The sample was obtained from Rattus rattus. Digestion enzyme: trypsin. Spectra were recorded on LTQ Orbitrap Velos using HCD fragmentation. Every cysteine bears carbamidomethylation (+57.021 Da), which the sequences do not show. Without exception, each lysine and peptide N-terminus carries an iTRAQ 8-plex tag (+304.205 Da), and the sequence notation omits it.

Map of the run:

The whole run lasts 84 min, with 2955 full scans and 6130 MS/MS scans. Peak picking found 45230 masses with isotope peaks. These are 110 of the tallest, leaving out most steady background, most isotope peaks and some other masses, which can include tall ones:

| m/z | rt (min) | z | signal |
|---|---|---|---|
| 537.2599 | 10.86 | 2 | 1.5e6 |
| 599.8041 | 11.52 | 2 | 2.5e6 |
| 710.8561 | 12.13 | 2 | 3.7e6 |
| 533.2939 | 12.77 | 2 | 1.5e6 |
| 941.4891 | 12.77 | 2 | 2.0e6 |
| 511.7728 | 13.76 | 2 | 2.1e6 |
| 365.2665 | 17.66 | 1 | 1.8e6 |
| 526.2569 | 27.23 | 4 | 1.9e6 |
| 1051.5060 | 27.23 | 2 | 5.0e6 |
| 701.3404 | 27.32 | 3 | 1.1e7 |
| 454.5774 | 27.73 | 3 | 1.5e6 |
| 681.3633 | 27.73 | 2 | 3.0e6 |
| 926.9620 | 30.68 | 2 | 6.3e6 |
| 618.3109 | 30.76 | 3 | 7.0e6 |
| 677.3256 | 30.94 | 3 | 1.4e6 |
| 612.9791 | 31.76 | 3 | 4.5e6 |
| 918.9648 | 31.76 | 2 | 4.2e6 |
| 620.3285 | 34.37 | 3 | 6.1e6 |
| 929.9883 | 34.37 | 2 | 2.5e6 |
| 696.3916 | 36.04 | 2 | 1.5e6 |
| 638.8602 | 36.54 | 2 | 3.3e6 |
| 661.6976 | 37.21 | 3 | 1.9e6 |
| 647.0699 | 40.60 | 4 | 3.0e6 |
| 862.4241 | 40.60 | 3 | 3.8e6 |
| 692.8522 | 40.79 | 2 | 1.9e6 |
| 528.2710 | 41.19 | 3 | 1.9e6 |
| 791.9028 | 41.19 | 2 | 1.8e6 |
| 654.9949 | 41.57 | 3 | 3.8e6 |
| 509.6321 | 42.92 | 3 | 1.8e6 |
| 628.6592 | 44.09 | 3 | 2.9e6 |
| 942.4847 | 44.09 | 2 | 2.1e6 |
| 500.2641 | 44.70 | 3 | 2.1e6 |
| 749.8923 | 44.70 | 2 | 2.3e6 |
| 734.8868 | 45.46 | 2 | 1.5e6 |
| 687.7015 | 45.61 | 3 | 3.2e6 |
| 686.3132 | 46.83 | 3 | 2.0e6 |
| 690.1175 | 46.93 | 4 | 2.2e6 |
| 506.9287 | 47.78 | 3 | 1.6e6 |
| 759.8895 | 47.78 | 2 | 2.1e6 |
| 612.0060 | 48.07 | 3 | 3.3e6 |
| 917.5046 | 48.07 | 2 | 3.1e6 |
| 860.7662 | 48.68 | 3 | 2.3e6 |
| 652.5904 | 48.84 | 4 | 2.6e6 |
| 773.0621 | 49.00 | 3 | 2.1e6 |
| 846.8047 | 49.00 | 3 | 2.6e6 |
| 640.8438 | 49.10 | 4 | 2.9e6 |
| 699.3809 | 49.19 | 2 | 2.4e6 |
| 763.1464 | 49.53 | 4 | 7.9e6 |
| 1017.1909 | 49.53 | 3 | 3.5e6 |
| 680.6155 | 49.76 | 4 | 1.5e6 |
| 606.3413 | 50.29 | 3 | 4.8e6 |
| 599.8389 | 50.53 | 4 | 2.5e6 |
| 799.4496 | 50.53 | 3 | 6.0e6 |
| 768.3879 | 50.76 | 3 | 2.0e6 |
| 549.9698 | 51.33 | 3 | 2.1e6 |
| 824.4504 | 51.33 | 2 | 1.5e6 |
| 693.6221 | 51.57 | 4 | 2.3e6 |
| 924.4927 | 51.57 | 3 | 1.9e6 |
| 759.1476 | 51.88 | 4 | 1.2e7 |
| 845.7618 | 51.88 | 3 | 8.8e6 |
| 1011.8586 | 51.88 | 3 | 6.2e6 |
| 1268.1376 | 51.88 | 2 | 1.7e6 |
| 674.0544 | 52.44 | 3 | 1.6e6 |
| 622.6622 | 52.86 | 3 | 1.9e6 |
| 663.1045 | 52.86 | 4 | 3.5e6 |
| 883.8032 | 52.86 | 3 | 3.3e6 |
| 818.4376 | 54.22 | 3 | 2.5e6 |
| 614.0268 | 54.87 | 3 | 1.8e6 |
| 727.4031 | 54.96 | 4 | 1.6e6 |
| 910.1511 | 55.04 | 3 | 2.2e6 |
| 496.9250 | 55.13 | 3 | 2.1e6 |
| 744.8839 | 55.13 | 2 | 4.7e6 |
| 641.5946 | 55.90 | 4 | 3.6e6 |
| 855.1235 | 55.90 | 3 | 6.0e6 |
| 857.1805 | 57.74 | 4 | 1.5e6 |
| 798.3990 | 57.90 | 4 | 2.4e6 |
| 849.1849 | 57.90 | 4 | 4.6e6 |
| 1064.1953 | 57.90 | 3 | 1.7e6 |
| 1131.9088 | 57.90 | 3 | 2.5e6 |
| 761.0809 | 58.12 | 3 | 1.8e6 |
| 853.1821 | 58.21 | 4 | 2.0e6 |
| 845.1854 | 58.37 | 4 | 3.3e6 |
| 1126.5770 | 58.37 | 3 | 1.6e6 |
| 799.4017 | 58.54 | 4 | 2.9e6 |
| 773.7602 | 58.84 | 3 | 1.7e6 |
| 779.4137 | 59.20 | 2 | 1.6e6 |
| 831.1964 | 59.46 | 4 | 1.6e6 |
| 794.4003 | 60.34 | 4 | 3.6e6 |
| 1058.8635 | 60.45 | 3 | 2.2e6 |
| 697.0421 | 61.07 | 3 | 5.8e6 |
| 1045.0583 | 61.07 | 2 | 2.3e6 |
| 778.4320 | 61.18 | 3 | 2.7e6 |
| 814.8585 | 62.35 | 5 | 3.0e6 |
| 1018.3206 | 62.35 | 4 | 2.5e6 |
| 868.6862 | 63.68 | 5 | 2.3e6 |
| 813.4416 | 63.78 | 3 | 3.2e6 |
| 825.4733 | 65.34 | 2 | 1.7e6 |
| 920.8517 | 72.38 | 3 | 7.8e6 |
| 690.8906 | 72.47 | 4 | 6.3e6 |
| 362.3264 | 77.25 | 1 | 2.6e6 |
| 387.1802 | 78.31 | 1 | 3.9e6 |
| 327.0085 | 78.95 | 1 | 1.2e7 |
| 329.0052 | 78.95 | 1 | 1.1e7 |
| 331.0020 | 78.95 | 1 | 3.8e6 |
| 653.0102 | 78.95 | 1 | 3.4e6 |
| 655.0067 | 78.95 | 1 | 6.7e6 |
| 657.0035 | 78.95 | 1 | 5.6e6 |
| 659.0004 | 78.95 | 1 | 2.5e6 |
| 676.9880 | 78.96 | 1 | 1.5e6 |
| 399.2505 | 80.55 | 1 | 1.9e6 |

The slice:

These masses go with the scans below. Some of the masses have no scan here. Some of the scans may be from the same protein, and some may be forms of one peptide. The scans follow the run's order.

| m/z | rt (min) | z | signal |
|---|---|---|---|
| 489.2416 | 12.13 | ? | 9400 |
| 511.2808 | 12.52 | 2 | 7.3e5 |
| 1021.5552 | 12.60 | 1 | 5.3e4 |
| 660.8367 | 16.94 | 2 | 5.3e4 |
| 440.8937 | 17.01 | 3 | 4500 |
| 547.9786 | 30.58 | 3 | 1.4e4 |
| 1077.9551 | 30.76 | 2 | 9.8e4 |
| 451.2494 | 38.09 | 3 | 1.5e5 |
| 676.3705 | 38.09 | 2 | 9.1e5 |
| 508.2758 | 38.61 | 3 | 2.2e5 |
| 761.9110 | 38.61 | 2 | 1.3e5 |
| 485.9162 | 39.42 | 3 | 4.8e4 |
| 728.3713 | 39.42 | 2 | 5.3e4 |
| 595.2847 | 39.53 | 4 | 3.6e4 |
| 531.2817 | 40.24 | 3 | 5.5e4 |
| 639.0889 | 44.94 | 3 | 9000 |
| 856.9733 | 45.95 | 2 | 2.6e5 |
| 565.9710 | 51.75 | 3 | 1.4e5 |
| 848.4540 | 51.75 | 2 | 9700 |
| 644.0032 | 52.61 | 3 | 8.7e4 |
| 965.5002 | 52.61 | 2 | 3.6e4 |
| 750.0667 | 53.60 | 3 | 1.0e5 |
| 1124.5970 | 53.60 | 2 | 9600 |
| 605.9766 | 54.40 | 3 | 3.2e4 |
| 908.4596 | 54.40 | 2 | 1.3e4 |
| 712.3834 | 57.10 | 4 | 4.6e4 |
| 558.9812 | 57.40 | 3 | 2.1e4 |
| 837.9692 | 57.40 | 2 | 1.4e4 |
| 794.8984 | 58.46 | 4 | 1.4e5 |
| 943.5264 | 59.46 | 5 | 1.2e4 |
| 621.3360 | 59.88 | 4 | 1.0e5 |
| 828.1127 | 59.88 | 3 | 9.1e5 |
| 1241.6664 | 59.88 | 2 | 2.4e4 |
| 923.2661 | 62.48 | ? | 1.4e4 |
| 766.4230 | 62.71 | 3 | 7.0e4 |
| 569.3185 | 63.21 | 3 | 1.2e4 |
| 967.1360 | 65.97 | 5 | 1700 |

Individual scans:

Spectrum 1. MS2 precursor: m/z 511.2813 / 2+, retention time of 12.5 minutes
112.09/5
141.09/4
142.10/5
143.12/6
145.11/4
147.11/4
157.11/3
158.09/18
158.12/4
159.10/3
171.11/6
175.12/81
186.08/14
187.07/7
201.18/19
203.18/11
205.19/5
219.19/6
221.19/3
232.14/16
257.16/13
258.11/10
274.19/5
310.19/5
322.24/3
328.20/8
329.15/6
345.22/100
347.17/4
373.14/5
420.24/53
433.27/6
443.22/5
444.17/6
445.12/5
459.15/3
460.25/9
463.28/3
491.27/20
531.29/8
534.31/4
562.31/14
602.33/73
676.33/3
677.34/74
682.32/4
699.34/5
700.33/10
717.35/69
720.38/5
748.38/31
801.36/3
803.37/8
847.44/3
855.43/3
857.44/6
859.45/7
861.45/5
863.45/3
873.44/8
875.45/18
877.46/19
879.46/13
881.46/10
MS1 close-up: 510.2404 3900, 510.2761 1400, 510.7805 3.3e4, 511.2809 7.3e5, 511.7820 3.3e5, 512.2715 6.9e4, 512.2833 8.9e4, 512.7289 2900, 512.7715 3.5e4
Marked peaks: 345.22 -> y3 | 175.12 -> y1 | 677.34 -> b4 | 602.33 -> y6 | 420.24 -> b1 | 748.38 -> b5 | 491.27 -> b2 | 158.09 -> y1-NH3 | 562.31 -> b3 | 257.16 -> y2-NH3 | 258.11 -> internal-AAD | 460.25 -> y4 | 531.29 -> y5 | 328.20 -> y3-NH3 | 187.07 -> internal-AD | 143.12 -> internal-AV-CO | 329.15 -> internal-AADA | 171.11 -> internal-AV | 443.22 -> y4-NH3 | 112.09 -> Imm-R-NH3 | 274.19 -> y2 | 720.38 -> a5 | 534.31 -> a3 | 847.44 -> b6 | 463.28 -> a2 | 157.11 -> y1-H2O
Shortlist:
#1 DAADAVR (prob. 0.99)

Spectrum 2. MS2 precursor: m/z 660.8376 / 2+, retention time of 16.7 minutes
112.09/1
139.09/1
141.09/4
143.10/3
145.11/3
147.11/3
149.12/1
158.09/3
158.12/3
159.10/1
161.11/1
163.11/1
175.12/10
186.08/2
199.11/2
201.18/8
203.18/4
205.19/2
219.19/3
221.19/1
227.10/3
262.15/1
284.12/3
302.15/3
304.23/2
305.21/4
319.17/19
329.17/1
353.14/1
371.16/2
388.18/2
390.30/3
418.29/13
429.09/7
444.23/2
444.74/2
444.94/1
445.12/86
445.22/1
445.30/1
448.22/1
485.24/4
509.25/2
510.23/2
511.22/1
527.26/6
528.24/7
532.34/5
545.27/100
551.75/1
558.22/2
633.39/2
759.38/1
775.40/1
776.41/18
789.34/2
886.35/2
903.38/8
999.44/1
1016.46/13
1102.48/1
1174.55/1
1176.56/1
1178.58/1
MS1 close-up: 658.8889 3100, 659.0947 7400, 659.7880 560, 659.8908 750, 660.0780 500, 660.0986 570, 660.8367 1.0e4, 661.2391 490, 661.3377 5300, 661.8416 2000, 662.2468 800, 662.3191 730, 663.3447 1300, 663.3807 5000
Marked peaks: 545.27 -> y5 | 319.17 -> y3 | 776.41 -> b4 | 418.29 -> b1 | 175.12 -> y1 | 903.38 -> y8 | 528.24 -> y5-NH3 | 527.26 -> y5-H2O | 532.34 -> b2 | 305.21 -> whole tag | 158.09 -> y1-NH3 | 390.30 -> a1 | 227.10 -> internal-PE | 302.15 -> y3-NH3 | 284.12 -> internal-PEG | 199.11 -> internal-PE-CO | 886.35 -> y8-NH3 | 633.39 -> a3 | 371.16 -> internal-PEGS | 789.34 -> y7 | 112.09 -> Imm-R-NH3 | 262.15 -> y2 | 759.38 -> b4-NH3 | 448.22 -> y4
Shortlist:
#1 INEDPEGSR (prob. 0.99)

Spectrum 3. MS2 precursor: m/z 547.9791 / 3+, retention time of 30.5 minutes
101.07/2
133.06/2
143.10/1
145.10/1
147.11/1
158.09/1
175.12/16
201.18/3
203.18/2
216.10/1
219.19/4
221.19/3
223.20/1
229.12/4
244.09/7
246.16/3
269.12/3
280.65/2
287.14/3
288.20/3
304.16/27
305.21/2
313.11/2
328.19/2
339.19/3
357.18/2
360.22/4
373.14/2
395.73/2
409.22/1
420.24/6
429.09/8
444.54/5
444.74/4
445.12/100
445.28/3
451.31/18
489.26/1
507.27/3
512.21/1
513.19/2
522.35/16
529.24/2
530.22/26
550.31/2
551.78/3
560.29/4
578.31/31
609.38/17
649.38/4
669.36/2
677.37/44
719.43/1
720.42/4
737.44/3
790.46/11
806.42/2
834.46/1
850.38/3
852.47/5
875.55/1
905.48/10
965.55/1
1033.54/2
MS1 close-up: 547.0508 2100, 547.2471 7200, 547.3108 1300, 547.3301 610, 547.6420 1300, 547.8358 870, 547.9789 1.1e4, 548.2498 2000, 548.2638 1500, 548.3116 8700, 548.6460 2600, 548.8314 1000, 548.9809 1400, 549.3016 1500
Marked peaks: 677.37 -> b4 | 578.31 -> b3 | 451.31 -> y1 | 609.38 -> y3 | 522.35 -> y2 | 790.46 -> b5 | 905.48 -> b6 | 244.09 -> internal-DQ | 420.24 -> b1 | 852.47 -> y5 | 229.12 -> internal-LD | 720.42 -> y4-NH3 | 360.22 -> y4-H2O++ | 560.29 -> b3-H2O | 649.38 -> a4 | 507.27 -> b2 | 287.14 -> internal-QSA | 737.44 -> y4 | 269.12 -> internal-QSA-H2O | 550.31 -> a3 | 305.21 -> whole tag | 101.07 -> Imm-Q | 357.18 -> internal-LDQ | 1033.54 -> b7 | 328.19 -> internal-VLD | 216.10 -> internal-QS | 489.26 -> b2-H2O | 719.43 -> y4-H2O | 965.55 -> y6 | 834.46 -> y5-H2O
Shortlist:
#1 DSAVLDQSAK (prob. 0.99)

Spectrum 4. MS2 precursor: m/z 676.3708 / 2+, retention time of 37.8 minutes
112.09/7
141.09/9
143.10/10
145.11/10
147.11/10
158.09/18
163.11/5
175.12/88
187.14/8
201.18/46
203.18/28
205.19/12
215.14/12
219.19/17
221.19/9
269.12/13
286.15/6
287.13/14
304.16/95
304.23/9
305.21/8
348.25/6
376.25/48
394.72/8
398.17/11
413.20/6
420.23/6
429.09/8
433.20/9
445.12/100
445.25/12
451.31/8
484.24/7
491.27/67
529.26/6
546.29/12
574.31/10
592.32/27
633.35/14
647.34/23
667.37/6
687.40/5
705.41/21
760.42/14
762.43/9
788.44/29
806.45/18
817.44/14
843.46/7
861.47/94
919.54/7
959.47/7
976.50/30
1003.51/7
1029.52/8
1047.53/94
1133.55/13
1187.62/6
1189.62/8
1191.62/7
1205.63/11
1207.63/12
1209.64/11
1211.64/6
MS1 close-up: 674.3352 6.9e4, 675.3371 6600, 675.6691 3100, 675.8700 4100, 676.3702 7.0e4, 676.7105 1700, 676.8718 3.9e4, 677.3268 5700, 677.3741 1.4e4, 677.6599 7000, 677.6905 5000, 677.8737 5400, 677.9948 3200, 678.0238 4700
Marked peaks: 304.16 -> y2 | 861.47 -> y7 | 175.12 -> y1 | 491.27 -> b2 | 376.25 -> b1 | 976.50 -> y8 | 788.44 -> b5-H2O | 592.32 -> b3 | 647.34 -> y5 | 705.41 -> b4 | 806.45 -> b5 | 158.09 -> y1-NH3 | 287.13 -> y2-NH3 | 760.42 -> y6 | 546.29 -> y4 | 215.14 -> internal-TL | 574.31 -> b3-H2O | 433.20 -> y3 | 305.21 -> whole tag | 187.14 -> internal-TL-CO | 959.47 -> y8-NH3 | 843.46 -> y7-H2O | 112.09 -> Imm-R-NH3 | 919.54 -> b6 | 529.26 -> y4-NH3 | 286.15 -> y2-H2O | 348.25 -> a1 | 667.37 -> precursor-H2O++ | 687.40 -> b4-H2O
Shortlist:
#1 ADTLTLEER (prob. 0.99)

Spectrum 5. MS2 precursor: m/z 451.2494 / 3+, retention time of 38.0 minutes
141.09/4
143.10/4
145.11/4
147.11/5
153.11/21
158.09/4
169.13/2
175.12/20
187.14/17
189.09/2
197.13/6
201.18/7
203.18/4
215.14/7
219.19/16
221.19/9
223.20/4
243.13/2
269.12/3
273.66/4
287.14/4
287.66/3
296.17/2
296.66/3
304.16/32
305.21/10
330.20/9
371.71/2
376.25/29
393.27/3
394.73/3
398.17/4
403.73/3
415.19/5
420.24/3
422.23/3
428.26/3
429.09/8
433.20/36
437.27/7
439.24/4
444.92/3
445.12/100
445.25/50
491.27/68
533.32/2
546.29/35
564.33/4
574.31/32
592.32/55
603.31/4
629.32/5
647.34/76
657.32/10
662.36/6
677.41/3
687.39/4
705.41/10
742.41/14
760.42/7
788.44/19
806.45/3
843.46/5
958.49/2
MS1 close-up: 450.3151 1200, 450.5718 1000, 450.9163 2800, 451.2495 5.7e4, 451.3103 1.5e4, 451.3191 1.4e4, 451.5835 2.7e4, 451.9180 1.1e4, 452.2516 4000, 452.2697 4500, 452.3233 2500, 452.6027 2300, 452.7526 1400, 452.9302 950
The same neutral mass as scan 4, in a different charge state and at about the same time. The peaks in common include that scan's b4, b5, y1, y2, y3, y4, y5 and y6.
Marked peaks: 647.34 -> y5 | 491.27 -> b2 | 592.32 -> b3 | 445.25 -> precursor-H2O+++ | 433.20 -> y3 | 546.29 -> y4 | 574.31 -> b3-H2O | 304.16 -> y2 | 376.25 -> b1 | 175.12 -> y1 | 788.44 -> b5-H2O | 187.14 -> internal-TL-CO | 742.41 -> y6-H2O | 305.21 -> whole tag | 705.41 -> b4 | 760.42 -> y6 | 215.14 -> internal-TL | 197.13 -> internal-TL-H2O | 629.32 -> y5-H2O | 843.46 -> y7-H2O | 415.19 -> y3-H2O | 158.09 -> y1-NH3 | 687.39 -> b4-H2O | 287.14 -> y2-NH3 | 564.33 -> a3 | 422.23 -> y7-H2O++ | 677.41 -> a4 | 806.45 -> b5 | 371.71 -> y6-H2O++ | 958.49 -> y8-H2O | 243.13 -> internal-LE
Shortlist:
#1 ADTLTLEER (prob. 0.99)

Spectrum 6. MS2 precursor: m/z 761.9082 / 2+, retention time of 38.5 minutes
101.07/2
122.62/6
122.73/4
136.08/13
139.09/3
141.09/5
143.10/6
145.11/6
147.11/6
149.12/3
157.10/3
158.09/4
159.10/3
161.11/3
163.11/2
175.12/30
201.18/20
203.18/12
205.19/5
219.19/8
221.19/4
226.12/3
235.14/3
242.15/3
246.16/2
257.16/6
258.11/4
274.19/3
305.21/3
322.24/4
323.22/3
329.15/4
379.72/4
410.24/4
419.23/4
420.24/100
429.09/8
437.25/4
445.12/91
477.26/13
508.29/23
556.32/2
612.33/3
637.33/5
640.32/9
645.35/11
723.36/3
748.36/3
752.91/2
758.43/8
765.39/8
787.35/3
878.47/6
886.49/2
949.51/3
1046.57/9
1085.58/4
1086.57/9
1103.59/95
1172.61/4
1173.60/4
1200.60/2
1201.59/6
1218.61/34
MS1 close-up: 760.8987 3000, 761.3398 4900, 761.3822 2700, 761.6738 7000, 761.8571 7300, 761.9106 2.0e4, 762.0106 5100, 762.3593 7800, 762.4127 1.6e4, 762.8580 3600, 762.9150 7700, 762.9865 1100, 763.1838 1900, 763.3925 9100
Marked peaks: 420.24 -> b1 | 1103.59 -> y10 | 175.12 -> y1 | 508.29 -> y4 | 136.08 -> Imm-Y | 477.26 -> b2 | 645.35 -> b4 | 1086.57 -> b8 | 1046.57 -> y9 | 758.43 -> b5 | 765.39 -> y6 | 257.16 -> y2-NH3 | 878.47 -> y7 | 637.33 -> y5 | 158.09 -> y1-NH3 | 258.11 -> internal-QE | 437.25 -> y3 | 419.23 -> y3-H2O | 1085.58 -> y10-H2O | 329.15 -> internal-QEA | 410.24 -> internal-PALQ | 226.12 -> internal-GPA | 274.19 -> y2 | 305.21 -> whole tag | 242.15 -> internal-LQ | 949.51 -> y8 | 748.36 -> y6-NH3 | 752.91 -> precursor-H2O++ | 886.49 -> b6 | 101.07 -> Imm-Q
Shortlist:
#1 N[Deamidated]GPALQEAYVR (prob. 0.99)

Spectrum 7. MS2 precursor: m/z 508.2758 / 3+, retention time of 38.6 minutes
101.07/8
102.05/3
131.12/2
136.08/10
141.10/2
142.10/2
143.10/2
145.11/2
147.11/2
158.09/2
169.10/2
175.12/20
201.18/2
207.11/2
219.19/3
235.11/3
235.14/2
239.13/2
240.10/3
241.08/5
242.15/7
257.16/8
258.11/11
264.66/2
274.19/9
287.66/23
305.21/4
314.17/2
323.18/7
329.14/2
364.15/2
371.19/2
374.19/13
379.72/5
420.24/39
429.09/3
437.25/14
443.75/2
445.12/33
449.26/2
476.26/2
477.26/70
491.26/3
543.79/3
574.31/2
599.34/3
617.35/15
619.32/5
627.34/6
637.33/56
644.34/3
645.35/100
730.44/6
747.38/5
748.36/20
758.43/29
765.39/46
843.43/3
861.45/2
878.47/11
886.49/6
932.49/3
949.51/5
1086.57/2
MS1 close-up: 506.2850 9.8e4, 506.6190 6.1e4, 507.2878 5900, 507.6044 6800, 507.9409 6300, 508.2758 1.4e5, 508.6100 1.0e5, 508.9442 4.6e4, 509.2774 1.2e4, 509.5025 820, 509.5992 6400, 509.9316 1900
Same neutral mass as scan 6, at another charge and at about the same time. Recurring here: scan 6's b8, y1, y2, y3, y5, y6, y7 and y8.
Marked peaks: 645.35 -> b4 | 477.26 -> b2 | 637.33 -> y5 | 765.39 -> y6 | 420.24 -> b1 | 758.43 -> b5 | 748.36 -> y6-NH3 | 175.12 -> y1 | 617.35 -> a4 | 437.25 -> y3 | 374.19 -> y6-H2O++ | 258.11 -> internal-QE | 878.47 -> y7 | 136.08 -> Imm-Y | 274.19 -> y2 | 257.16 -> y2-NH3 | 101.07 -> Imm-Q | 242.15 -> internal-LQ | 730.44 -> a5 | 886.49 -> b6 | 627.34 -> b4-H2O | 949.51 -> y8 | 619.32 -> y5-H2O | 747.38 -> y6-H2O | 305.21 -> whole tag | 235.11 -> internal-AY | 240.10 -> internal-QE-H2O | 932.49 -> y8-NH3 | 102.05 -> Imm-E | 491.26 -> y4-NH3 | 329.14 -> internal-QEA | 169.10 -> internal-PA | 574.31 -> b3 | 158.09 -> y1-NH3 | 1086.57 -> b8 | 364.15 -> internal-EAY | 141.10 -> internal-PA-CO | 861.45 -> y7-NH3 | 207.11 -> internal-AY-CO | 449.26 -> a2 | 371.19 -> internal-LQE
Shortlist:
#1 N[Deamidated]GPALQEAYVR (prob. 0.99)

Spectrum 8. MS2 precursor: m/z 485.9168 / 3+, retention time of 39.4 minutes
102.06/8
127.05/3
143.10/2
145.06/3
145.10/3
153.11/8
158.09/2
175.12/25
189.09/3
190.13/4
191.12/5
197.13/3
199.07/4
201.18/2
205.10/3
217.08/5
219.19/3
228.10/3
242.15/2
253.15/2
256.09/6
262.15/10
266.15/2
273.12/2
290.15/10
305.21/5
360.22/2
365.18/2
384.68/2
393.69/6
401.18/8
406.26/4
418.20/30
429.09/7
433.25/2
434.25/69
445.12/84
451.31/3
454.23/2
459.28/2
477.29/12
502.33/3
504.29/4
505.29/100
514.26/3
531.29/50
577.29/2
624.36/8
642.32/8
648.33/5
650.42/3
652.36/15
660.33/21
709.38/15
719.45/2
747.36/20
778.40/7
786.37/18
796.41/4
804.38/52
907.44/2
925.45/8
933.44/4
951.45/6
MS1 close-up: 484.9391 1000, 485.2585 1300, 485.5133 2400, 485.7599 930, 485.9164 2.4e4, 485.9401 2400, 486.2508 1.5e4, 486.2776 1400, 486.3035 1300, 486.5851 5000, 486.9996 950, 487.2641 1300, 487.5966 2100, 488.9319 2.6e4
Marked peaks: 505.29 -> b2 | 434.25 -> b1 | 804.38 -> y7 | 531.29 -> y4 | 418.20 -> y3 | 175.12 -> y1 | 660.33 -> y5 | 747.36 -> y6 | 786.37 -> y7-H2O | 709.38 -> b4 | 652.36 -> b3 | 477.29 -> a2 | 290.15 -> y2 | 925.45 -> b6 | 642.32 -> y5-H2O | 401.18 -> y3-NH3 | 624.36 -> a3 | 102.06 -> Imm-E | 778.40 -> b5-H2O | 393.69 -> y7-H2O++ | 951.45 -> y8 | 217.08 -> internal-SE | 305.21 -> whole tag | 933.44 -> y8-H2O | 199.07 -> internal-SE-H2O | 796.41 -> b5 | 406.26 -> a1 | 189.09 -> internal-SE-CO | 514.26 -> y4-NH3 | 145.06 -> internal-GS | 127.05 -> internal-GS-H2O | 205.10 -> internal-FG | 158.09 -> y1-NH3 | 273.12 -> y2-NH3 | 907.44 -> b6-H2O | 266.15 -> y4++ | 365.18 -> y6-H2O++ | 242.15 -> internal-LQ
Shortlist:
#1 EAFGSELQDR (prob. 0.99)

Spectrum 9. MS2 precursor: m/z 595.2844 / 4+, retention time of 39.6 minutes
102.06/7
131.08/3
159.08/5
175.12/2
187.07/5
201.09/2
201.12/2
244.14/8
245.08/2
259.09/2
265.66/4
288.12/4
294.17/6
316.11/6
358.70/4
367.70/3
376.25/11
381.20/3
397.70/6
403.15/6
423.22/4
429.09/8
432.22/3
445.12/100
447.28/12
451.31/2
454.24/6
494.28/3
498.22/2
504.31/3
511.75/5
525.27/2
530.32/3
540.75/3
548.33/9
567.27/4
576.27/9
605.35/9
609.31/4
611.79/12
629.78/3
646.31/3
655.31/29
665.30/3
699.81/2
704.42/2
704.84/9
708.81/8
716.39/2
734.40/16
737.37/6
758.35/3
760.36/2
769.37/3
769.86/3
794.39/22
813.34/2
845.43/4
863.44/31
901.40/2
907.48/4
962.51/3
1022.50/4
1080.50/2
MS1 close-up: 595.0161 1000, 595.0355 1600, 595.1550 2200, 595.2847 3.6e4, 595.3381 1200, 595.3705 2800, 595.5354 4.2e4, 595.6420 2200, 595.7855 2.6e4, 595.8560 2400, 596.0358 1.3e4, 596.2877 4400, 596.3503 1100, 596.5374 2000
Marked peaks: 863.44 -> b6 | 734.40 -> b5 | 447.28 -> b2 | 376.25 -> b1 | 605.35 -> b4 | 548.33 -> b3 | 708.81 -> y13++ | 102.06 -> Imm-E | 316.11 -> internal-GEE | 403.15 -> internal-SAED | 288.12 -> internal-TGE | 845.43 -> b6-H2O | 1022.50 -> b18++ | 758.35 -> y14++ | 665.30 -> y12++ | 530.32 -> b3-H2O | 629.78 -> y11++ | 962.51 -> b7 | 901.40 -> y8 | 699.81 -> y13-H2O++ | 716.39 -> b5-H2O | 175.12 -> y1
Shortlist:
#1 AATGEEVSAEDLGGADLH[Oxidation]CR (prob. 0.65)
#2 anything else (prob. 0.35)

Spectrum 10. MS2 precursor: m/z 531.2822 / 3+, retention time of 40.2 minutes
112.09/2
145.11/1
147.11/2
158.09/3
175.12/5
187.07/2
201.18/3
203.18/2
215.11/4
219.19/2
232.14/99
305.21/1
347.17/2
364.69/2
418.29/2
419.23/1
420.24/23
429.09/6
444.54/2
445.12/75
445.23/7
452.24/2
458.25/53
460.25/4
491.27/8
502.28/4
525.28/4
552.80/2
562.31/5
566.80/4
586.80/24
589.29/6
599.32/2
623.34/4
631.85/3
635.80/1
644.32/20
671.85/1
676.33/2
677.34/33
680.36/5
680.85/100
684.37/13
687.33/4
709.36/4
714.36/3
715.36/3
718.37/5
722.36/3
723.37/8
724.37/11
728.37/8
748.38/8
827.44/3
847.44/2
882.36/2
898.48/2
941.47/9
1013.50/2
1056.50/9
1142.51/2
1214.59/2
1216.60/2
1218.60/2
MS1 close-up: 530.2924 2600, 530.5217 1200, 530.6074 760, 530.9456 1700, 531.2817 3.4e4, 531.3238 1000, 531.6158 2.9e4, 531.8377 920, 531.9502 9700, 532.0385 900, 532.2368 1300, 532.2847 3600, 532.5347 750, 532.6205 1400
Compared with scan 1, the neutral mass is about 570.28 Da heavier. Recurring here: that scan's b1, b2, b3, b4, b5, b6 and y1.
Marked peaks: 680.85 -> b10++ | 232.14 -> y2 | 458.25 -> y8++ | 677.34 -> b4 | 586.80 -> y11++ | 420.24 -> b1 | 748.38 -> b5 | 491.27 -> b2 | 728.37 -> y6-NH3 | 589.29 -> y5 | 562.31 -> b3 | 175.12 -> y1 | 623.34 -> b9++ | 215.11 -> y2-NH3 | 566.80 -> b8++ | 460.25 -> y4 | 525.28 -> precursor-H2O+++ | 709.36 -> b11++ | 502.28 -> b7++ | 827.44 -> y7-NH3 | 158.09 -> y1-NH3 | 847.44 -> b6 | 347.17 -> y3 | 898.48 -> y8-NH3 | 364.69 -> y6-NH3++ | 112.09 -> Imm-R-NH3 | 1013.50 -> y9-NH3 | 187.07 -> internal-AD | 671.85 -> b10-H2O++ | 305.21 -> whole tag
Shortlist:
#1 DAADAVRELDGR (prob. 0.99)

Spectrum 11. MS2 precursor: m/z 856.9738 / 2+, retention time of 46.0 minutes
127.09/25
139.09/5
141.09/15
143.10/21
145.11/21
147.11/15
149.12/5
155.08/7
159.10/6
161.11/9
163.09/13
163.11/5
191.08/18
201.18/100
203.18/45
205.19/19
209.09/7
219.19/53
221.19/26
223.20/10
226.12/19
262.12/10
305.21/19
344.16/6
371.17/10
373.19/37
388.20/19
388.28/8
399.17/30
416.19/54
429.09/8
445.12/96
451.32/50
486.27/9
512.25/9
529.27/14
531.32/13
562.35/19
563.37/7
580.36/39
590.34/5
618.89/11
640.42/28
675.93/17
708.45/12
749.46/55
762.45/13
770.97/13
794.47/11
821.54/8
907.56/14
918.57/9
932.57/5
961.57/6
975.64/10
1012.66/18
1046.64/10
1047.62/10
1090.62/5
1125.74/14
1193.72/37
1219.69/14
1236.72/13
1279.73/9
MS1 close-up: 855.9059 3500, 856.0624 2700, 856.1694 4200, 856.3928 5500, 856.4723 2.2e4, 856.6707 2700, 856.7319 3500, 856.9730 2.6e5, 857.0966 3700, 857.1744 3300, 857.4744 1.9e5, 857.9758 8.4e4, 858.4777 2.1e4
Marked peaks: no assignments
Shortlist: unidentified

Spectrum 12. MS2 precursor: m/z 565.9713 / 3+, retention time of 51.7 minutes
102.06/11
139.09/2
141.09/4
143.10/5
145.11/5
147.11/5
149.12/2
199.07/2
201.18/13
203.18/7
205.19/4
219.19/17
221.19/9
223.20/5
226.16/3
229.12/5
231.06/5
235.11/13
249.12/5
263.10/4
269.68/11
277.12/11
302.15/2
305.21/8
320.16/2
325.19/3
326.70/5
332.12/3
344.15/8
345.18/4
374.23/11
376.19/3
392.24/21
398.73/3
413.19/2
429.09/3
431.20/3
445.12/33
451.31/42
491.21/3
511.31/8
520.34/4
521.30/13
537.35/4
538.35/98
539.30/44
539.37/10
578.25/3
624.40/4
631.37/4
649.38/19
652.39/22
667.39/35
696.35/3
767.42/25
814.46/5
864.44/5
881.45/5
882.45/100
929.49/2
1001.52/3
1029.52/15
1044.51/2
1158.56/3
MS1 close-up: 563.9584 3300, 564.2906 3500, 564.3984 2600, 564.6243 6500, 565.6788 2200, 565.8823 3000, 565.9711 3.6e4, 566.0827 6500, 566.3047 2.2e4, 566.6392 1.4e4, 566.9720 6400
Marked peaks: 882.45 -> b5 | 538.35 -> y2 | 539.30 -> b2 | 451.31 -> y1 | 667.39 -> y3 | 767.42 -> b4 | 652.39 -> b3 | 392.24 -> b1 | 649.38 -> y3-H2O | 1029.52 -> b6 | 521.30 -> b2-H2O | 235.11 -> internal-DF-CO | 277.12 -> internal-FE | 102.06 -> Imm-E | 269.68 -> y2++ | 305.21 -> whole tag | 344.15 -> internal-LDD | 511.31 -> a2 | 814.46 -> y4 | 249.12 -> internal-FE-CO | 231.06 -> internal-DD | 229.12 -> internal-LD | 864.44 -> b5-H2O | 624.40 -> a3 | 520.34 -> y2-H2O | 263.10 -> internal-DF | 1158.56 -> b7 | 1001.52 -> a6 | 398.73 -> y4-H2O++ | 491.21 -> internal-FLDD | 226.16 -> y1++ | 325.19 -> y3-H2O++ | 376.19 -> internal-FLD | 929.49 -> y5 | 1044.51 -> y6
Shortlist:
#1 SFLDDFESK (prob. 0.99)

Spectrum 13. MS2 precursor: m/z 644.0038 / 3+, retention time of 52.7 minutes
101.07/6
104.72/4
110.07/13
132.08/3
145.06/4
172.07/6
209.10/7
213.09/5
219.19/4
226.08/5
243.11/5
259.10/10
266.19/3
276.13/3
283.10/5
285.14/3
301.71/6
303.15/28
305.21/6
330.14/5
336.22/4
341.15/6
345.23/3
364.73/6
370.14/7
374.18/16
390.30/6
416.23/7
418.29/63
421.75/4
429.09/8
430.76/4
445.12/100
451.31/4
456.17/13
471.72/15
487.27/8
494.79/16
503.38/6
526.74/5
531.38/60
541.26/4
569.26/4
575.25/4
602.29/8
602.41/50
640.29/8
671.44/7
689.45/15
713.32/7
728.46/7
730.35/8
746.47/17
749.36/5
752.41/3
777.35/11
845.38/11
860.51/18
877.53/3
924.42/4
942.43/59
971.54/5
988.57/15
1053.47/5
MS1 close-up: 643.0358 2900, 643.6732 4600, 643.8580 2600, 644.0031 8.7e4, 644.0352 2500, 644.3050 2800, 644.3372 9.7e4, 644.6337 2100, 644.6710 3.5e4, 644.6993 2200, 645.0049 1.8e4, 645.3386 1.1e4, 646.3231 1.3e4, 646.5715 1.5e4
Marked peaks: 418.29 -> b1 | 531.38 -> b2 | 942.43 -> y8 | 602.41 -> b3 | 303.15 -> y2 | 860.51 -> b6 | 746.47 -> b5 | 374.18 -> y3 | 471.72 -> y8++ | 689.45 -> b4 | 988.57 -> b7 | 110.07 -> Imm-H | 456.17 -> internal-PDQD | 845.38 -> y7 | 259.10 -> internal-SGN | 640.29 -> internal-PDQDIA | 487.27 -> y4 | 730.35 -> y6 | 602.29 -> y5 | 713.32 -> y6-NH3 | 209.10 -> internal-AH | 671.44 -> b4-H2O | 728.46 -> b5-H2O | 305.21 -> whole tag | 503.38 -> a2 | 172.07 -> internal-GN | 101.07 -> Imm-Q | 341.15 -> internal-QPD | 390.30 -> a1 | 1053.47 -> y9-NH3 | 213.09 -> internal-PD | 330.14 -> internal-ASGN | 243.11 -> internal-NQ | 526.74 -> y9-H2O++ | 971.54 -> b7-NH3 | 569.26 -> internal-PDQDI | 145.06 -> internal-SG | 924.42 -> y8-H2O | 285.14 -> y2-H2O
Shortlist:
#1 LLASGNQPDQDIAHF (prob. 0.99)

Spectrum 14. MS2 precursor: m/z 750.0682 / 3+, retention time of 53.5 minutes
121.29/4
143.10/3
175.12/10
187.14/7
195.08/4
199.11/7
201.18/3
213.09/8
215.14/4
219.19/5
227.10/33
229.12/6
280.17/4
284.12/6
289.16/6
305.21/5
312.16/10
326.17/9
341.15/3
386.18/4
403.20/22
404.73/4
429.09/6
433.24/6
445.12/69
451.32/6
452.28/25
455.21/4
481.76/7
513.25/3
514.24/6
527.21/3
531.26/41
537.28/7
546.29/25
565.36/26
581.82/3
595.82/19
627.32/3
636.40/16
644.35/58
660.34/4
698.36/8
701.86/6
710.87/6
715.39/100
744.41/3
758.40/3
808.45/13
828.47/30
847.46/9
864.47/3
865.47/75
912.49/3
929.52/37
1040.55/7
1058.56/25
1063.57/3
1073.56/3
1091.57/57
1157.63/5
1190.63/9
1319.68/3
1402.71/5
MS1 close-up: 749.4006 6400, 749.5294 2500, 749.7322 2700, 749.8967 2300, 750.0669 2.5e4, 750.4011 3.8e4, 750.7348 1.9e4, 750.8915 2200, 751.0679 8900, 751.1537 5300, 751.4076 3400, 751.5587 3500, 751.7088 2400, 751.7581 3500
Marked peaks: 715.39 -> y6 | 865.47 -> b6 | 644.35 -> y5 | 1091.57 -> b8 | 531.26 -> y4 | 929.52 -> y8 | 227.10 -> internal-PE | 828.47 -> y7 | 565.36 -> b2 | 1058.56 -> y9 | 452.28 -> b1 | 403.20 -> y3 | 636.40 -> b3 | 808.45 -> b5 | 175.12 -> y1 | 1190.63 -> b9 | 326.17 -> internal-PEV | 847.46 -> b6-H2O | 698.36 -> y6-NH3 | 1040.55 -> y9-H2O | 187.14 -> internal-TI-CO | 199.11 -> internal-PE-CO | 229.12 -> internal-EV | 514.24 -> y4-NH3 | 284.12 -> internal-GPE | 289.16 -> y2 | 1157.63 -> y10 | 305.21 -> whole tag | 1402.71 -> b11-H2O | 386.18 -> y3-NH3 | 455.21 -> internal-PEVE | 215.14 -> internal-TI | 627.32 -> y5-NH3 | 513.25 -> y4-H2O | 341.15 -> internal-GGPE | 1319.68 -> b10 | 912.49 -> y8-NH3 | 1063.57 -> a8 | 1073.56 -> b8-H2O
Shortlist:
#1 FIADGGPEVETIALQNNR (prob. 0.99)

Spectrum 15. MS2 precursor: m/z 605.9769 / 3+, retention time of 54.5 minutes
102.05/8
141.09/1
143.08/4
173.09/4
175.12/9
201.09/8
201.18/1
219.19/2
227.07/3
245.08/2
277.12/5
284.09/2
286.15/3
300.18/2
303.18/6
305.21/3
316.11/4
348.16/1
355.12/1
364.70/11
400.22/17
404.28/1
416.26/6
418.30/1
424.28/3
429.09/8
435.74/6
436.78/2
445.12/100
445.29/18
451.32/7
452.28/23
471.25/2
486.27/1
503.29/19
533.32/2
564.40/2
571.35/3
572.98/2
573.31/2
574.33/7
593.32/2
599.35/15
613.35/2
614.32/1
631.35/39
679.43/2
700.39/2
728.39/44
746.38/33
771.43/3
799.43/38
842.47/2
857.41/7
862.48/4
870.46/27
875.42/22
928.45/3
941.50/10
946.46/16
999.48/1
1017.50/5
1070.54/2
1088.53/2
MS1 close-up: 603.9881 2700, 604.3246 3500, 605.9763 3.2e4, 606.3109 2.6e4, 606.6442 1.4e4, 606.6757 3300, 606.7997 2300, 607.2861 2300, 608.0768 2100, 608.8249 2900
Marked peaks: 728.39 -> b3 | 631.35 -> y6 | 799.43 -> b4 | 746.38 -> y7 | 870.46 -> b5 | 452.28 -> b1 | 875.42 -> y8 | 503.29 -> y4 | 400.22 -> internal-ASLQ | 946.46 -> y9 | 599.35 -> b2 | 941.50 -> b6 | 175.12 -> y1 | 201.09 -> internal-EA | 102.05 -> Imm-E | 574.33 -> y5 | 857.41 -> y8-H2O | 416.26 -> y3 | 303.18 -> y2 | 277.12 -> internal-FE | 1017.50 -> y10 | 173.09 -> internal-EA-CO | 143.08 -> internal-AA | 316.11 -> internal-AED | 286.15 -> y2-NH3 | 928.45 -> y9-H2O | 771.43 -> a4 | 305.21 -> whole tag | 571.35 -> a2 | 227.07 -> internal-ED-H2O | 424.28 -> a1 | 700.39 -> a3 | 245.08 -> internal-ED | 842.47 -> a5 | 1070.54 -> b7 | 1088.53 -> y11 | 613.35 -> y6-H2O | 348.16 -> internal-FEA | 486.27 -> y4-NH3 | 999.48 -> y10-H2O | 614.32 -> y6-NH3
Shortlist:
#1 FFEAAAEDGASLQR (prob. 0.99)

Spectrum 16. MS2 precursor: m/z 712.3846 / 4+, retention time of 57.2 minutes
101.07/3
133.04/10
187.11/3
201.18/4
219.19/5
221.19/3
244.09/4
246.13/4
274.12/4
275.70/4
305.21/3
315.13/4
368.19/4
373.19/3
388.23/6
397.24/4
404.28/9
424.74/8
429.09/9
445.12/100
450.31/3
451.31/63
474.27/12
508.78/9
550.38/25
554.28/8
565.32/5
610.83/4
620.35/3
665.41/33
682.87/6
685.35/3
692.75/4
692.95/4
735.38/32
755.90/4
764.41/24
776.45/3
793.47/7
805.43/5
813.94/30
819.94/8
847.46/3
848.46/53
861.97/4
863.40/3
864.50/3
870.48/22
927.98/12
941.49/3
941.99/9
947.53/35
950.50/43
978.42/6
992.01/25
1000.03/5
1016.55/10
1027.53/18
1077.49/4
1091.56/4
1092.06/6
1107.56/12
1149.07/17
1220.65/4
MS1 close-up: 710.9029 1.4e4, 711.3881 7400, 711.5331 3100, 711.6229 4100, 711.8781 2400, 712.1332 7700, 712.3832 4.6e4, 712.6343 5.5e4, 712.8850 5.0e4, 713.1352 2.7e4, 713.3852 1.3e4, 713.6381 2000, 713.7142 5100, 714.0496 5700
Marked peaks: 451.31 -> y1 | 848.46 -> b5 | 950.50 -> y13++ | 947.53 -> b6 | 665.41 -> y3 | 735.38 -> b4 | 813.94 -> y11++ | 550.38 -> y2 | 992.01 -> b14++ | 764.41 -> y10++ | 1027.53 -> b15++ | 1149.07 -> b17++ | 1107.56 -> b7 | 927.98 -> b13++ | 133.04 -> Imm-C(cam) | 941.99 -> y13-NH3++ | 404.28 -> b1 | 819.94 -> b11++ | 793.47 -> y4 | 388.23 -> y4-H2O++ | 682.87 -> y9++ | 1092.06 -> b16++ isotope | 1000.03 -> y14++ | 805.43 -> y11-NH3++ | 244.09 -> internal-DQ | 275.70 -> y2++ | 397.24 -> y4++ | 755.90 -> y10-NH3++ | 246.13 -> internal-CL-CO | 315.13 -> internal-DQA | 1091.56 -> b16++ | 1220.65 -> b8 | 274.12 -> internal-CL | 620.35 -> b3 | 776.45 -> y4-NH3 | 101.07 -> Imm-Q | 305.21 -> whole tag | 373.19 -> internal-LVC | 864.50 -> y5 | 941.49 -> y13-H2O++
Shortlist:
#1 VTDDLVCLVYRTDQAQDVK (prob. 0.98)

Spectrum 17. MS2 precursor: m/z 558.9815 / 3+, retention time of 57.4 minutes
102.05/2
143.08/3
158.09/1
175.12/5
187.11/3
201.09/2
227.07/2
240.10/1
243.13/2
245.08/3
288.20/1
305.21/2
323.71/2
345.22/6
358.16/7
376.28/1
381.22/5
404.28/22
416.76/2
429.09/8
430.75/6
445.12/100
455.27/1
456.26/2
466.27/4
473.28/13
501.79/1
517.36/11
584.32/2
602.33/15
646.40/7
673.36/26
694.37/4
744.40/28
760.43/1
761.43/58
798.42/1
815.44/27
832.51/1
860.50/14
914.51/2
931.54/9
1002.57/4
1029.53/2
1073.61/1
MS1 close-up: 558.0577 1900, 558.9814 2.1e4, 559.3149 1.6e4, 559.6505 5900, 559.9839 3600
Marked peaks: 761.43 -> b4 | 744.40 -> y7 | 815.44 -> y8 | 673.36 -> y6 | 404.28 -> b1 | 602.33 -> y5 | 860.50 -> b5 | 473.28 -> y4 | 517.36 -> b2 | 931.54 -> b6 | 358.16 -> internal-LED | 646.40 -> b3 | 345.22 -> y3 | 175.12 -> y1 | 1002.57 -> b7 | 245.08 -> internal-ED | 143.08 -> internal-AA | 201.09 -> internal-AE | 584.32 -> y5-H2O | 102.05 -> Imm-E | 1029.53 -> y10 | 456.26 -> y4-NH3 | 914.51 -> y9 | 305.21 -> whole tag | 227.07 -> internal-ED-H2O | 243.13 -> internal-LE | 376.28 -> a1 | 832.51 -> a5 | 1073.61 -> b8 | 288.20 -> y2 | 158.09 -> y1-NH3 | 455.27 -> y4-H2O | 798.42 -> y8-NH3
Shortlist:
#1 VLEDVAAAEQGLR (prob. 0.99)

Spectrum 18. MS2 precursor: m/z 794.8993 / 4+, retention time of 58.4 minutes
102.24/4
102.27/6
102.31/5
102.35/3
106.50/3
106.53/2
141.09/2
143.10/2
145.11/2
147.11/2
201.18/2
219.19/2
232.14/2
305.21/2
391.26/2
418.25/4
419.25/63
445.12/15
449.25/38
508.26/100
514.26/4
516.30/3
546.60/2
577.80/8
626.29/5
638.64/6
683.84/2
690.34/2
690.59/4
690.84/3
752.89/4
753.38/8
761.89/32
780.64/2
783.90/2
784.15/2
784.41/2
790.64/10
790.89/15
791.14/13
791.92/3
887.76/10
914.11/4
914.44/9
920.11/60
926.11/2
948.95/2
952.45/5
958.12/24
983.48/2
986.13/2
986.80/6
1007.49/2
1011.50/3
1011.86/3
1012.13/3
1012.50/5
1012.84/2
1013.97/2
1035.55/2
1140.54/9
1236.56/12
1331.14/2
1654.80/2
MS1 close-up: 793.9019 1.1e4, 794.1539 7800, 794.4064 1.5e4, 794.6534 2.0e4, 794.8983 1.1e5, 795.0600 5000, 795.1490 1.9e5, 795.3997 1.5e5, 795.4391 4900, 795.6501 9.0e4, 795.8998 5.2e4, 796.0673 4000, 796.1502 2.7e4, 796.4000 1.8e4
Marked peaks: 508.26 -> y14+++ | 419.25 -> b1 | 920.11 -> y25+++ | 449.25 -> y8++ | 761.89 -> y14++ | 790.89 -> precursor-NH3++++ isotope | 791.14 -> precursor-NH3++++ 2nd isotope | 887.76 -> y24+++ | 790.64 -> precursor-NH3++++ | 1140.54 -> b18++ | 753.38 -> y14-NH3++ | 577.80 -> y11++ | 638.64 -> y17+++ | 626.29 -> internal-PRDAAD | 752.89 -> y14-H2O++ | 690.59 -> y25++++ isotope | 690.84 -> y25++++ 2nd isotope | 516.30 -> b2 | 1654.80 -> b12 | 232.14 -> y2 | 1331.14 -> y24++ | 391.26 -> a1 | 690.34 -> y25++++ | 305.21 -> whole tag | 948.95 -> y17-NH3++ | 1035.55 -> b7 | 546.60 -> y15+++
Shortlist:
#1 NPPGFAFVEFEDPRDAADAVRELD[Dehydrated]GR (prob. 0.25)
#2 NPPGFAFVEFEDPRDAADAVRE[Dehydrated]LDGR (prob. 0.10)
#3 anything else (prob. 0.65)
The peaks do not settle the modification site.

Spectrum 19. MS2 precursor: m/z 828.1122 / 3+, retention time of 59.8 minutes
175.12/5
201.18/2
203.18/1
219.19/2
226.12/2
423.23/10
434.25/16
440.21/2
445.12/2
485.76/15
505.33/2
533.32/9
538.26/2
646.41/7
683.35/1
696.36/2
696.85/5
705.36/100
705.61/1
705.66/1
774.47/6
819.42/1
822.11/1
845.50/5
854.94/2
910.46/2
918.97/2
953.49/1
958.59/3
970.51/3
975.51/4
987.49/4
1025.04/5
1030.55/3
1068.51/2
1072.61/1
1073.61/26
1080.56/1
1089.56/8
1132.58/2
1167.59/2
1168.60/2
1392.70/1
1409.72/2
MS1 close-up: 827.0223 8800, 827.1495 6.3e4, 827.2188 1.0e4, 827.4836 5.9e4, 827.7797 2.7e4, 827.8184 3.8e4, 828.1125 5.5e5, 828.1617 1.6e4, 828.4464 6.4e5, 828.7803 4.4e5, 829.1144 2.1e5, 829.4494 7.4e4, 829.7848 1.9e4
Marked peaks: 705.36 -> y11++ | 1073.61 -> b7 | 434.25 -> b1 | 485.76 -> y7++ | 423.23 -> y3 | 533.32 -> b2 | 646.41 -> b3 | 774.47 -> b4 | 1025.04 -> y17++ | 845.50 -> b5 | 175.12 -> y1 | 696.85 -> y11-NH3++ | 975.51 -> y16++ | 1030.55 -> b15++ | 958.59 -> b6 | 970.51 -> y7 | 226.12 -> internal-PQ | 854.94 -> y14++ | 918.97 -> y15++ | 1168.60 -> y9-NH3 isotope | 696.36 -> y11-H2O++ | 440.21 -> internal-DPQV | 1068.51 -> y8-NH3 | 538.26 -> y4 | 505.33 -> a2 | 1167.59 -> y9-NH3 | 910.46 -> y15-NH3++ | 1409.72 -> y11 | 822.11 -> precursor-H2O+++ | 1392.70 -> y11-NH3 | 953.49 -> y7-NH3 | 819.42 -> y13++
Shortlist:
#1 EVLQALDPQVDYLRDFTR (prob. 0.99)

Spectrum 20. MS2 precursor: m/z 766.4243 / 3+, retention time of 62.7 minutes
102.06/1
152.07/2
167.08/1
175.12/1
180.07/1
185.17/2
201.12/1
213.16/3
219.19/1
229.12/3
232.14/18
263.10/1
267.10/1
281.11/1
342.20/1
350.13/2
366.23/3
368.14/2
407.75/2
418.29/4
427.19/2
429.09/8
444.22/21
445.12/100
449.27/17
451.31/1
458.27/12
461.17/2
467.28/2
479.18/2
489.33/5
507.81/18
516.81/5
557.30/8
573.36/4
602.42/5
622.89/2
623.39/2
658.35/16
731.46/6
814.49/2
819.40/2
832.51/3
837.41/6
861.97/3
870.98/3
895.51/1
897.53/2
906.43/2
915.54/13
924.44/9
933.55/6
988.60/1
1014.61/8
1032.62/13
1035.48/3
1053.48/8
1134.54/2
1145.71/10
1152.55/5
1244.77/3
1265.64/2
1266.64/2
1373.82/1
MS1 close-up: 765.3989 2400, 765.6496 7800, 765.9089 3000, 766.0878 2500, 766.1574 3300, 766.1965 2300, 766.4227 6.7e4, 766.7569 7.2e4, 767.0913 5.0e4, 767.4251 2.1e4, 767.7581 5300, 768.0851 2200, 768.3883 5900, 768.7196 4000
Marked peaks: no assignments
Shortlist: unknown

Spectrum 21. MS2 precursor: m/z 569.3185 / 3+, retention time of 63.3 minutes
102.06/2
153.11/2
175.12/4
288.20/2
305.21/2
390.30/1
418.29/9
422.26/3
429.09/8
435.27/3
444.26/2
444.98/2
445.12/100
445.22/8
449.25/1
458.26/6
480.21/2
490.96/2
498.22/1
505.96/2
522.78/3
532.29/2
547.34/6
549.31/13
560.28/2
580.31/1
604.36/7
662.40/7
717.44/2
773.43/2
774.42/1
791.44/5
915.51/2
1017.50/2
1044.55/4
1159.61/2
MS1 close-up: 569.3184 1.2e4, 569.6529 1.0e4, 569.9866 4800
Marked peaks: 549.31 -> y4 | 418.29 -> b1 | 445.22 -> y7-NH3++ | 662.40 -> y5 | 604.36 -> b3 | 547.34 -> b2 | 791.44 -> y6 | 1044.55 -> b7 | 175.12 -> y1 | 435.27 -> y3 | 1159.61 -> y10 | 102.06 -> Imm-E | 915.51 -> b6 | 305.21 -> whole tag | 288.20 -> y2 | 532.29 -> y4-NH3 | 773.43 -> y6-H2O | 717.44 -> b4 | 390.30 -> a1 | 774.42 -> y6-NH3 | 580.31 -> y10++
Shortlist:
#1 LEGLT[Dehydrated]DEINFLR (prob. 0.45)
#2 LEGLTD[Dehydrated]EINFLR (prob. 0.40)
The peaks do not settle the modification site.

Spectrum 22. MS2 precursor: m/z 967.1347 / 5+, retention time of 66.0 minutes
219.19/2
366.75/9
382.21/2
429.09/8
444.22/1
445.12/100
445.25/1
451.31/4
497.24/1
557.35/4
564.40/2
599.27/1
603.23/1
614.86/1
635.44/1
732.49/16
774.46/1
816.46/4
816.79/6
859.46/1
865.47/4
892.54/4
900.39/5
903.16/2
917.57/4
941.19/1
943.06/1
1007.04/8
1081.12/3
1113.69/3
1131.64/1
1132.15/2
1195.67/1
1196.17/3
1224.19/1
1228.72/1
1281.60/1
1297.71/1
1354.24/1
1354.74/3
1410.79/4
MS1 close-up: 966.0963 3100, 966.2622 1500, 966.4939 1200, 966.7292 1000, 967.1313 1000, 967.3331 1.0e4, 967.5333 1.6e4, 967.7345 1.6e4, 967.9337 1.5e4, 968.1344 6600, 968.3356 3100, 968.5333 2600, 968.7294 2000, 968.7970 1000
Marked peaks: 732.49 -> y4 | 366.75 -> y4++ | 557.35 -> y8++ | 917.57 -> y6 | 892.54 -> b11++ | 1410.79 -> b20++ | 451.31 -> y1 | 1113.69 -> y8 | 1081.12 -> b14++ | 1354.74 -> b19++ isotope | 1196.17 -> b16++ isotope | 382.21 -> internal-PVGQ | 564.40 -> y2 | 1132.15 -> b15++ isotope | 1354.24 -> b19++ | 1297.71 -> b18++ | 1195.67 -> b16++ | 943.06 -> b12++ | 1131.64 -> b15++ | 635.44 -> y3 | 614.86 -> y9++ | 774.46 -> b5 | 1228.72 -> y9 | 1224.19 -> b17++
Shortlist:
#1 EAVGIYISTLKTEFTQGM[Oxidation]ILPTVNGESVDPVGQPALK (prob. 0.90)

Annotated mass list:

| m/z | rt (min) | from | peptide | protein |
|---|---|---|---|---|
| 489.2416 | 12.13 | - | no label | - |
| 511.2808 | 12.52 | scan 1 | DAADAVR | Srsf3 |
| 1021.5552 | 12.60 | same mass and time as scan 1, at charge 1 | DAADAVR | Srsf3 |
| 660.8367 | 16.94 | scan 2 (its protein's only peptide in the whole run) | INEDPEGSR | Similar to chromosome 6 open reading frame 130; hypothetical 9.7 kDa protein dJ34B21.3 (Predicted), isoform CRA_b (A6JIE6) (rests on one peptide) |
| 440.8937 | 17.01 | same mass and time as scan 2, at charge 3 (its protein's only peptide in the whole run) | INEDPEGSR | Similar to chromosome 6 open reading frame 130; hypothetical 9.7 kDa protein dJ34B21.3 (Predicted), isoform CRA_b (A6JIE6) (rests on one peptide) |
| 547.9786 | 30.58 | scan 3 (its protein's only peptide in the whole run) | DSAVLDQSAK | Rab11fip5 (rests on one peptide) |
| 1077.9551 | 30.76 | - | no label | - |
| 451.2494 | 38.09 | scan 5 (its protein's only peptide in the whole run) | ADTLTLEER | Septin9 (rests on one peptide) |
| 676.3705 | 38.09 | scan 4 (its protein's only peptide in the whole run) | ADTLTLEER | Septin9 (rests on one peptide) |
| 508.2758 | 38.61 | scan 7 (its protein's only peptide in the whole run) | N[Deamidated]GPALQEAYVR | Dbnl (rests on one peptide) |
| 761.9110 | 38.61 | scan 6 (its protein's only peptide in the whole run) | N[Deamidated]GPALQEAYVR | Dbnl (rests on one peptide) |
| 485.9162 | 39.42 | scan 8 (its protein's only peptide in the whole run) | EAFGSELQDR | Ears2 (rests on one peptide) |
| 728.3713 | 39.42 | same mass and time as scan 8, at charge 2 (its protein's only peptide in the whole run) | EAFGSELQDR | Ears2 (rests on one peptide) |
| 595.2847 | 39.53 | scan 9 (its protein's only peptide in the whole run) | AATGEEVSAEDLGGADLH[Oxidation]CR (uncertain) | Mccc2, if the peptide is right (rests on one peptide) |
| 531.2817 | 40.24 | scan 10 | DAADAVRELDGR | Srsf3 |
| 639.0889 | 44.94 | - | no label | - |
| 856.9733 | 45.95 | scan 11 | no label | - |
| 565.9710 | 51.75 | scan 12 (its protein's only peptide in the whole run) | SFLDDFESK | Wipf2 (rests on one peptide) |
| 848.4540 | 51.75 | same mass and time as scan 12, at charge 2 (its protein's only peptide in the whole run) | SFLDDFESK | Wipf2 (rests on one peptide) |
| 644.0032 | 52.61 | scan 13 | LLASGNQPDQDIAHF | Macf1 |
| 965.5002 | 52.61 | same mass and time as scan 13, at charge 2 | LLASGNQPDQDIAHF | Macf1 |
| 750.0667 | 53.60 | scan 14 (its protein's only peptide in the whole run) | FIADGGPEVETIALQNNR | Sugp1 (rests on one peptide) |
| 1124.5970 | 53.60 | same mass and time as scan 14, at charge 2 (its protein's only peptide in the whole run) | FIADGGPEVETIALQNNR | Sugp1 (rests on one peptide) |
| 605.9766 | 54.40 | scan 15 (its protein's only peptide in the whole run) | FFEAAAEDGASLQR | Misp3 (rests on one peptide) |
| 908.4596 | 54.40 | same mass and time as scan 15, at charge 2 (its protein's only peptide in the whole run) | FFEAAAEDGASLQR | Misp3 (rests on one peptide) |
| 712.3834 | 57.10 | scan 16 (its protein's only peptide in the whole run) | VTDDLVCLVYRTDQAQDVK | Srp9 (rests on one peptide) |
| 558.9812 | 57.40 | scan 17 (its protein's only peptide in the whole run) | VLEDVAAAEQGLR | Dapk3 (rests on one peptide) |
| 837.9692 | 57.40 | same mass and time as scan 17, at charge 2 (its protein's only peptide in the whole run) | VLEDVAAAEQGLR | Dapk3 (rests on one peptide) |
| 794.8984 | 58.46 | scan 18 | NPPGFAFVEFEDPRDAADAVRELD[Dehydrated]GR (only a guess) | Srsf3, if the peptide is right |
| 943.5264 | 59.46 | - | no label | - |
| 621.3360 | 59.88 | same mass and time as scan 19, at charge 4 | EVLQALDPQVDYLRDFTR | Macf1 |
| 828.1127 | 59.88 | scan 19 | EVLQALDPQVDYLRDFTR | Macf1 |
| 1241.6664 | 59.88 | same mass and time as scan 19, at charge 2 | EVLQALDPQVDYLRDFTR | Macf1 |
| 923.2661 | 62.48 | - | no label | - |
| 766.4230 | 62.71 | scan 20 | no label | - |
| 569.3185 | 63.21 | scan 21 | LEGLT[Dehydrated]DEINFLR (site uncertain) | Krt8 (or a close relative) |
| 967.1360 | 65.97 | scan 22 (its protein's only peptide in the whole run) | EAVGIYISTLKTEFTQGM[Oxidation]ILPTVNGESVDPVGQPALK | Ahsa1 (rests on one peptide) |

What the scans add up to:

- Scans 1 and 10: 2 peptides of Serine/arginine-rich splicing factor 3 (Srsf3, Q0ZFS8, Rattus norvegicus). These scans cover residues 58-69 of its 164 residues. Scan 18 may belong here too.
- Scans 13 and 19: 2 peptides of Microtubule-actin cross-linking factor 1 (Macf1, D3ZHV2, Rattus norvegicus). These scans cover residues 2176-2190 and 2995-3012 of its 5430 residues.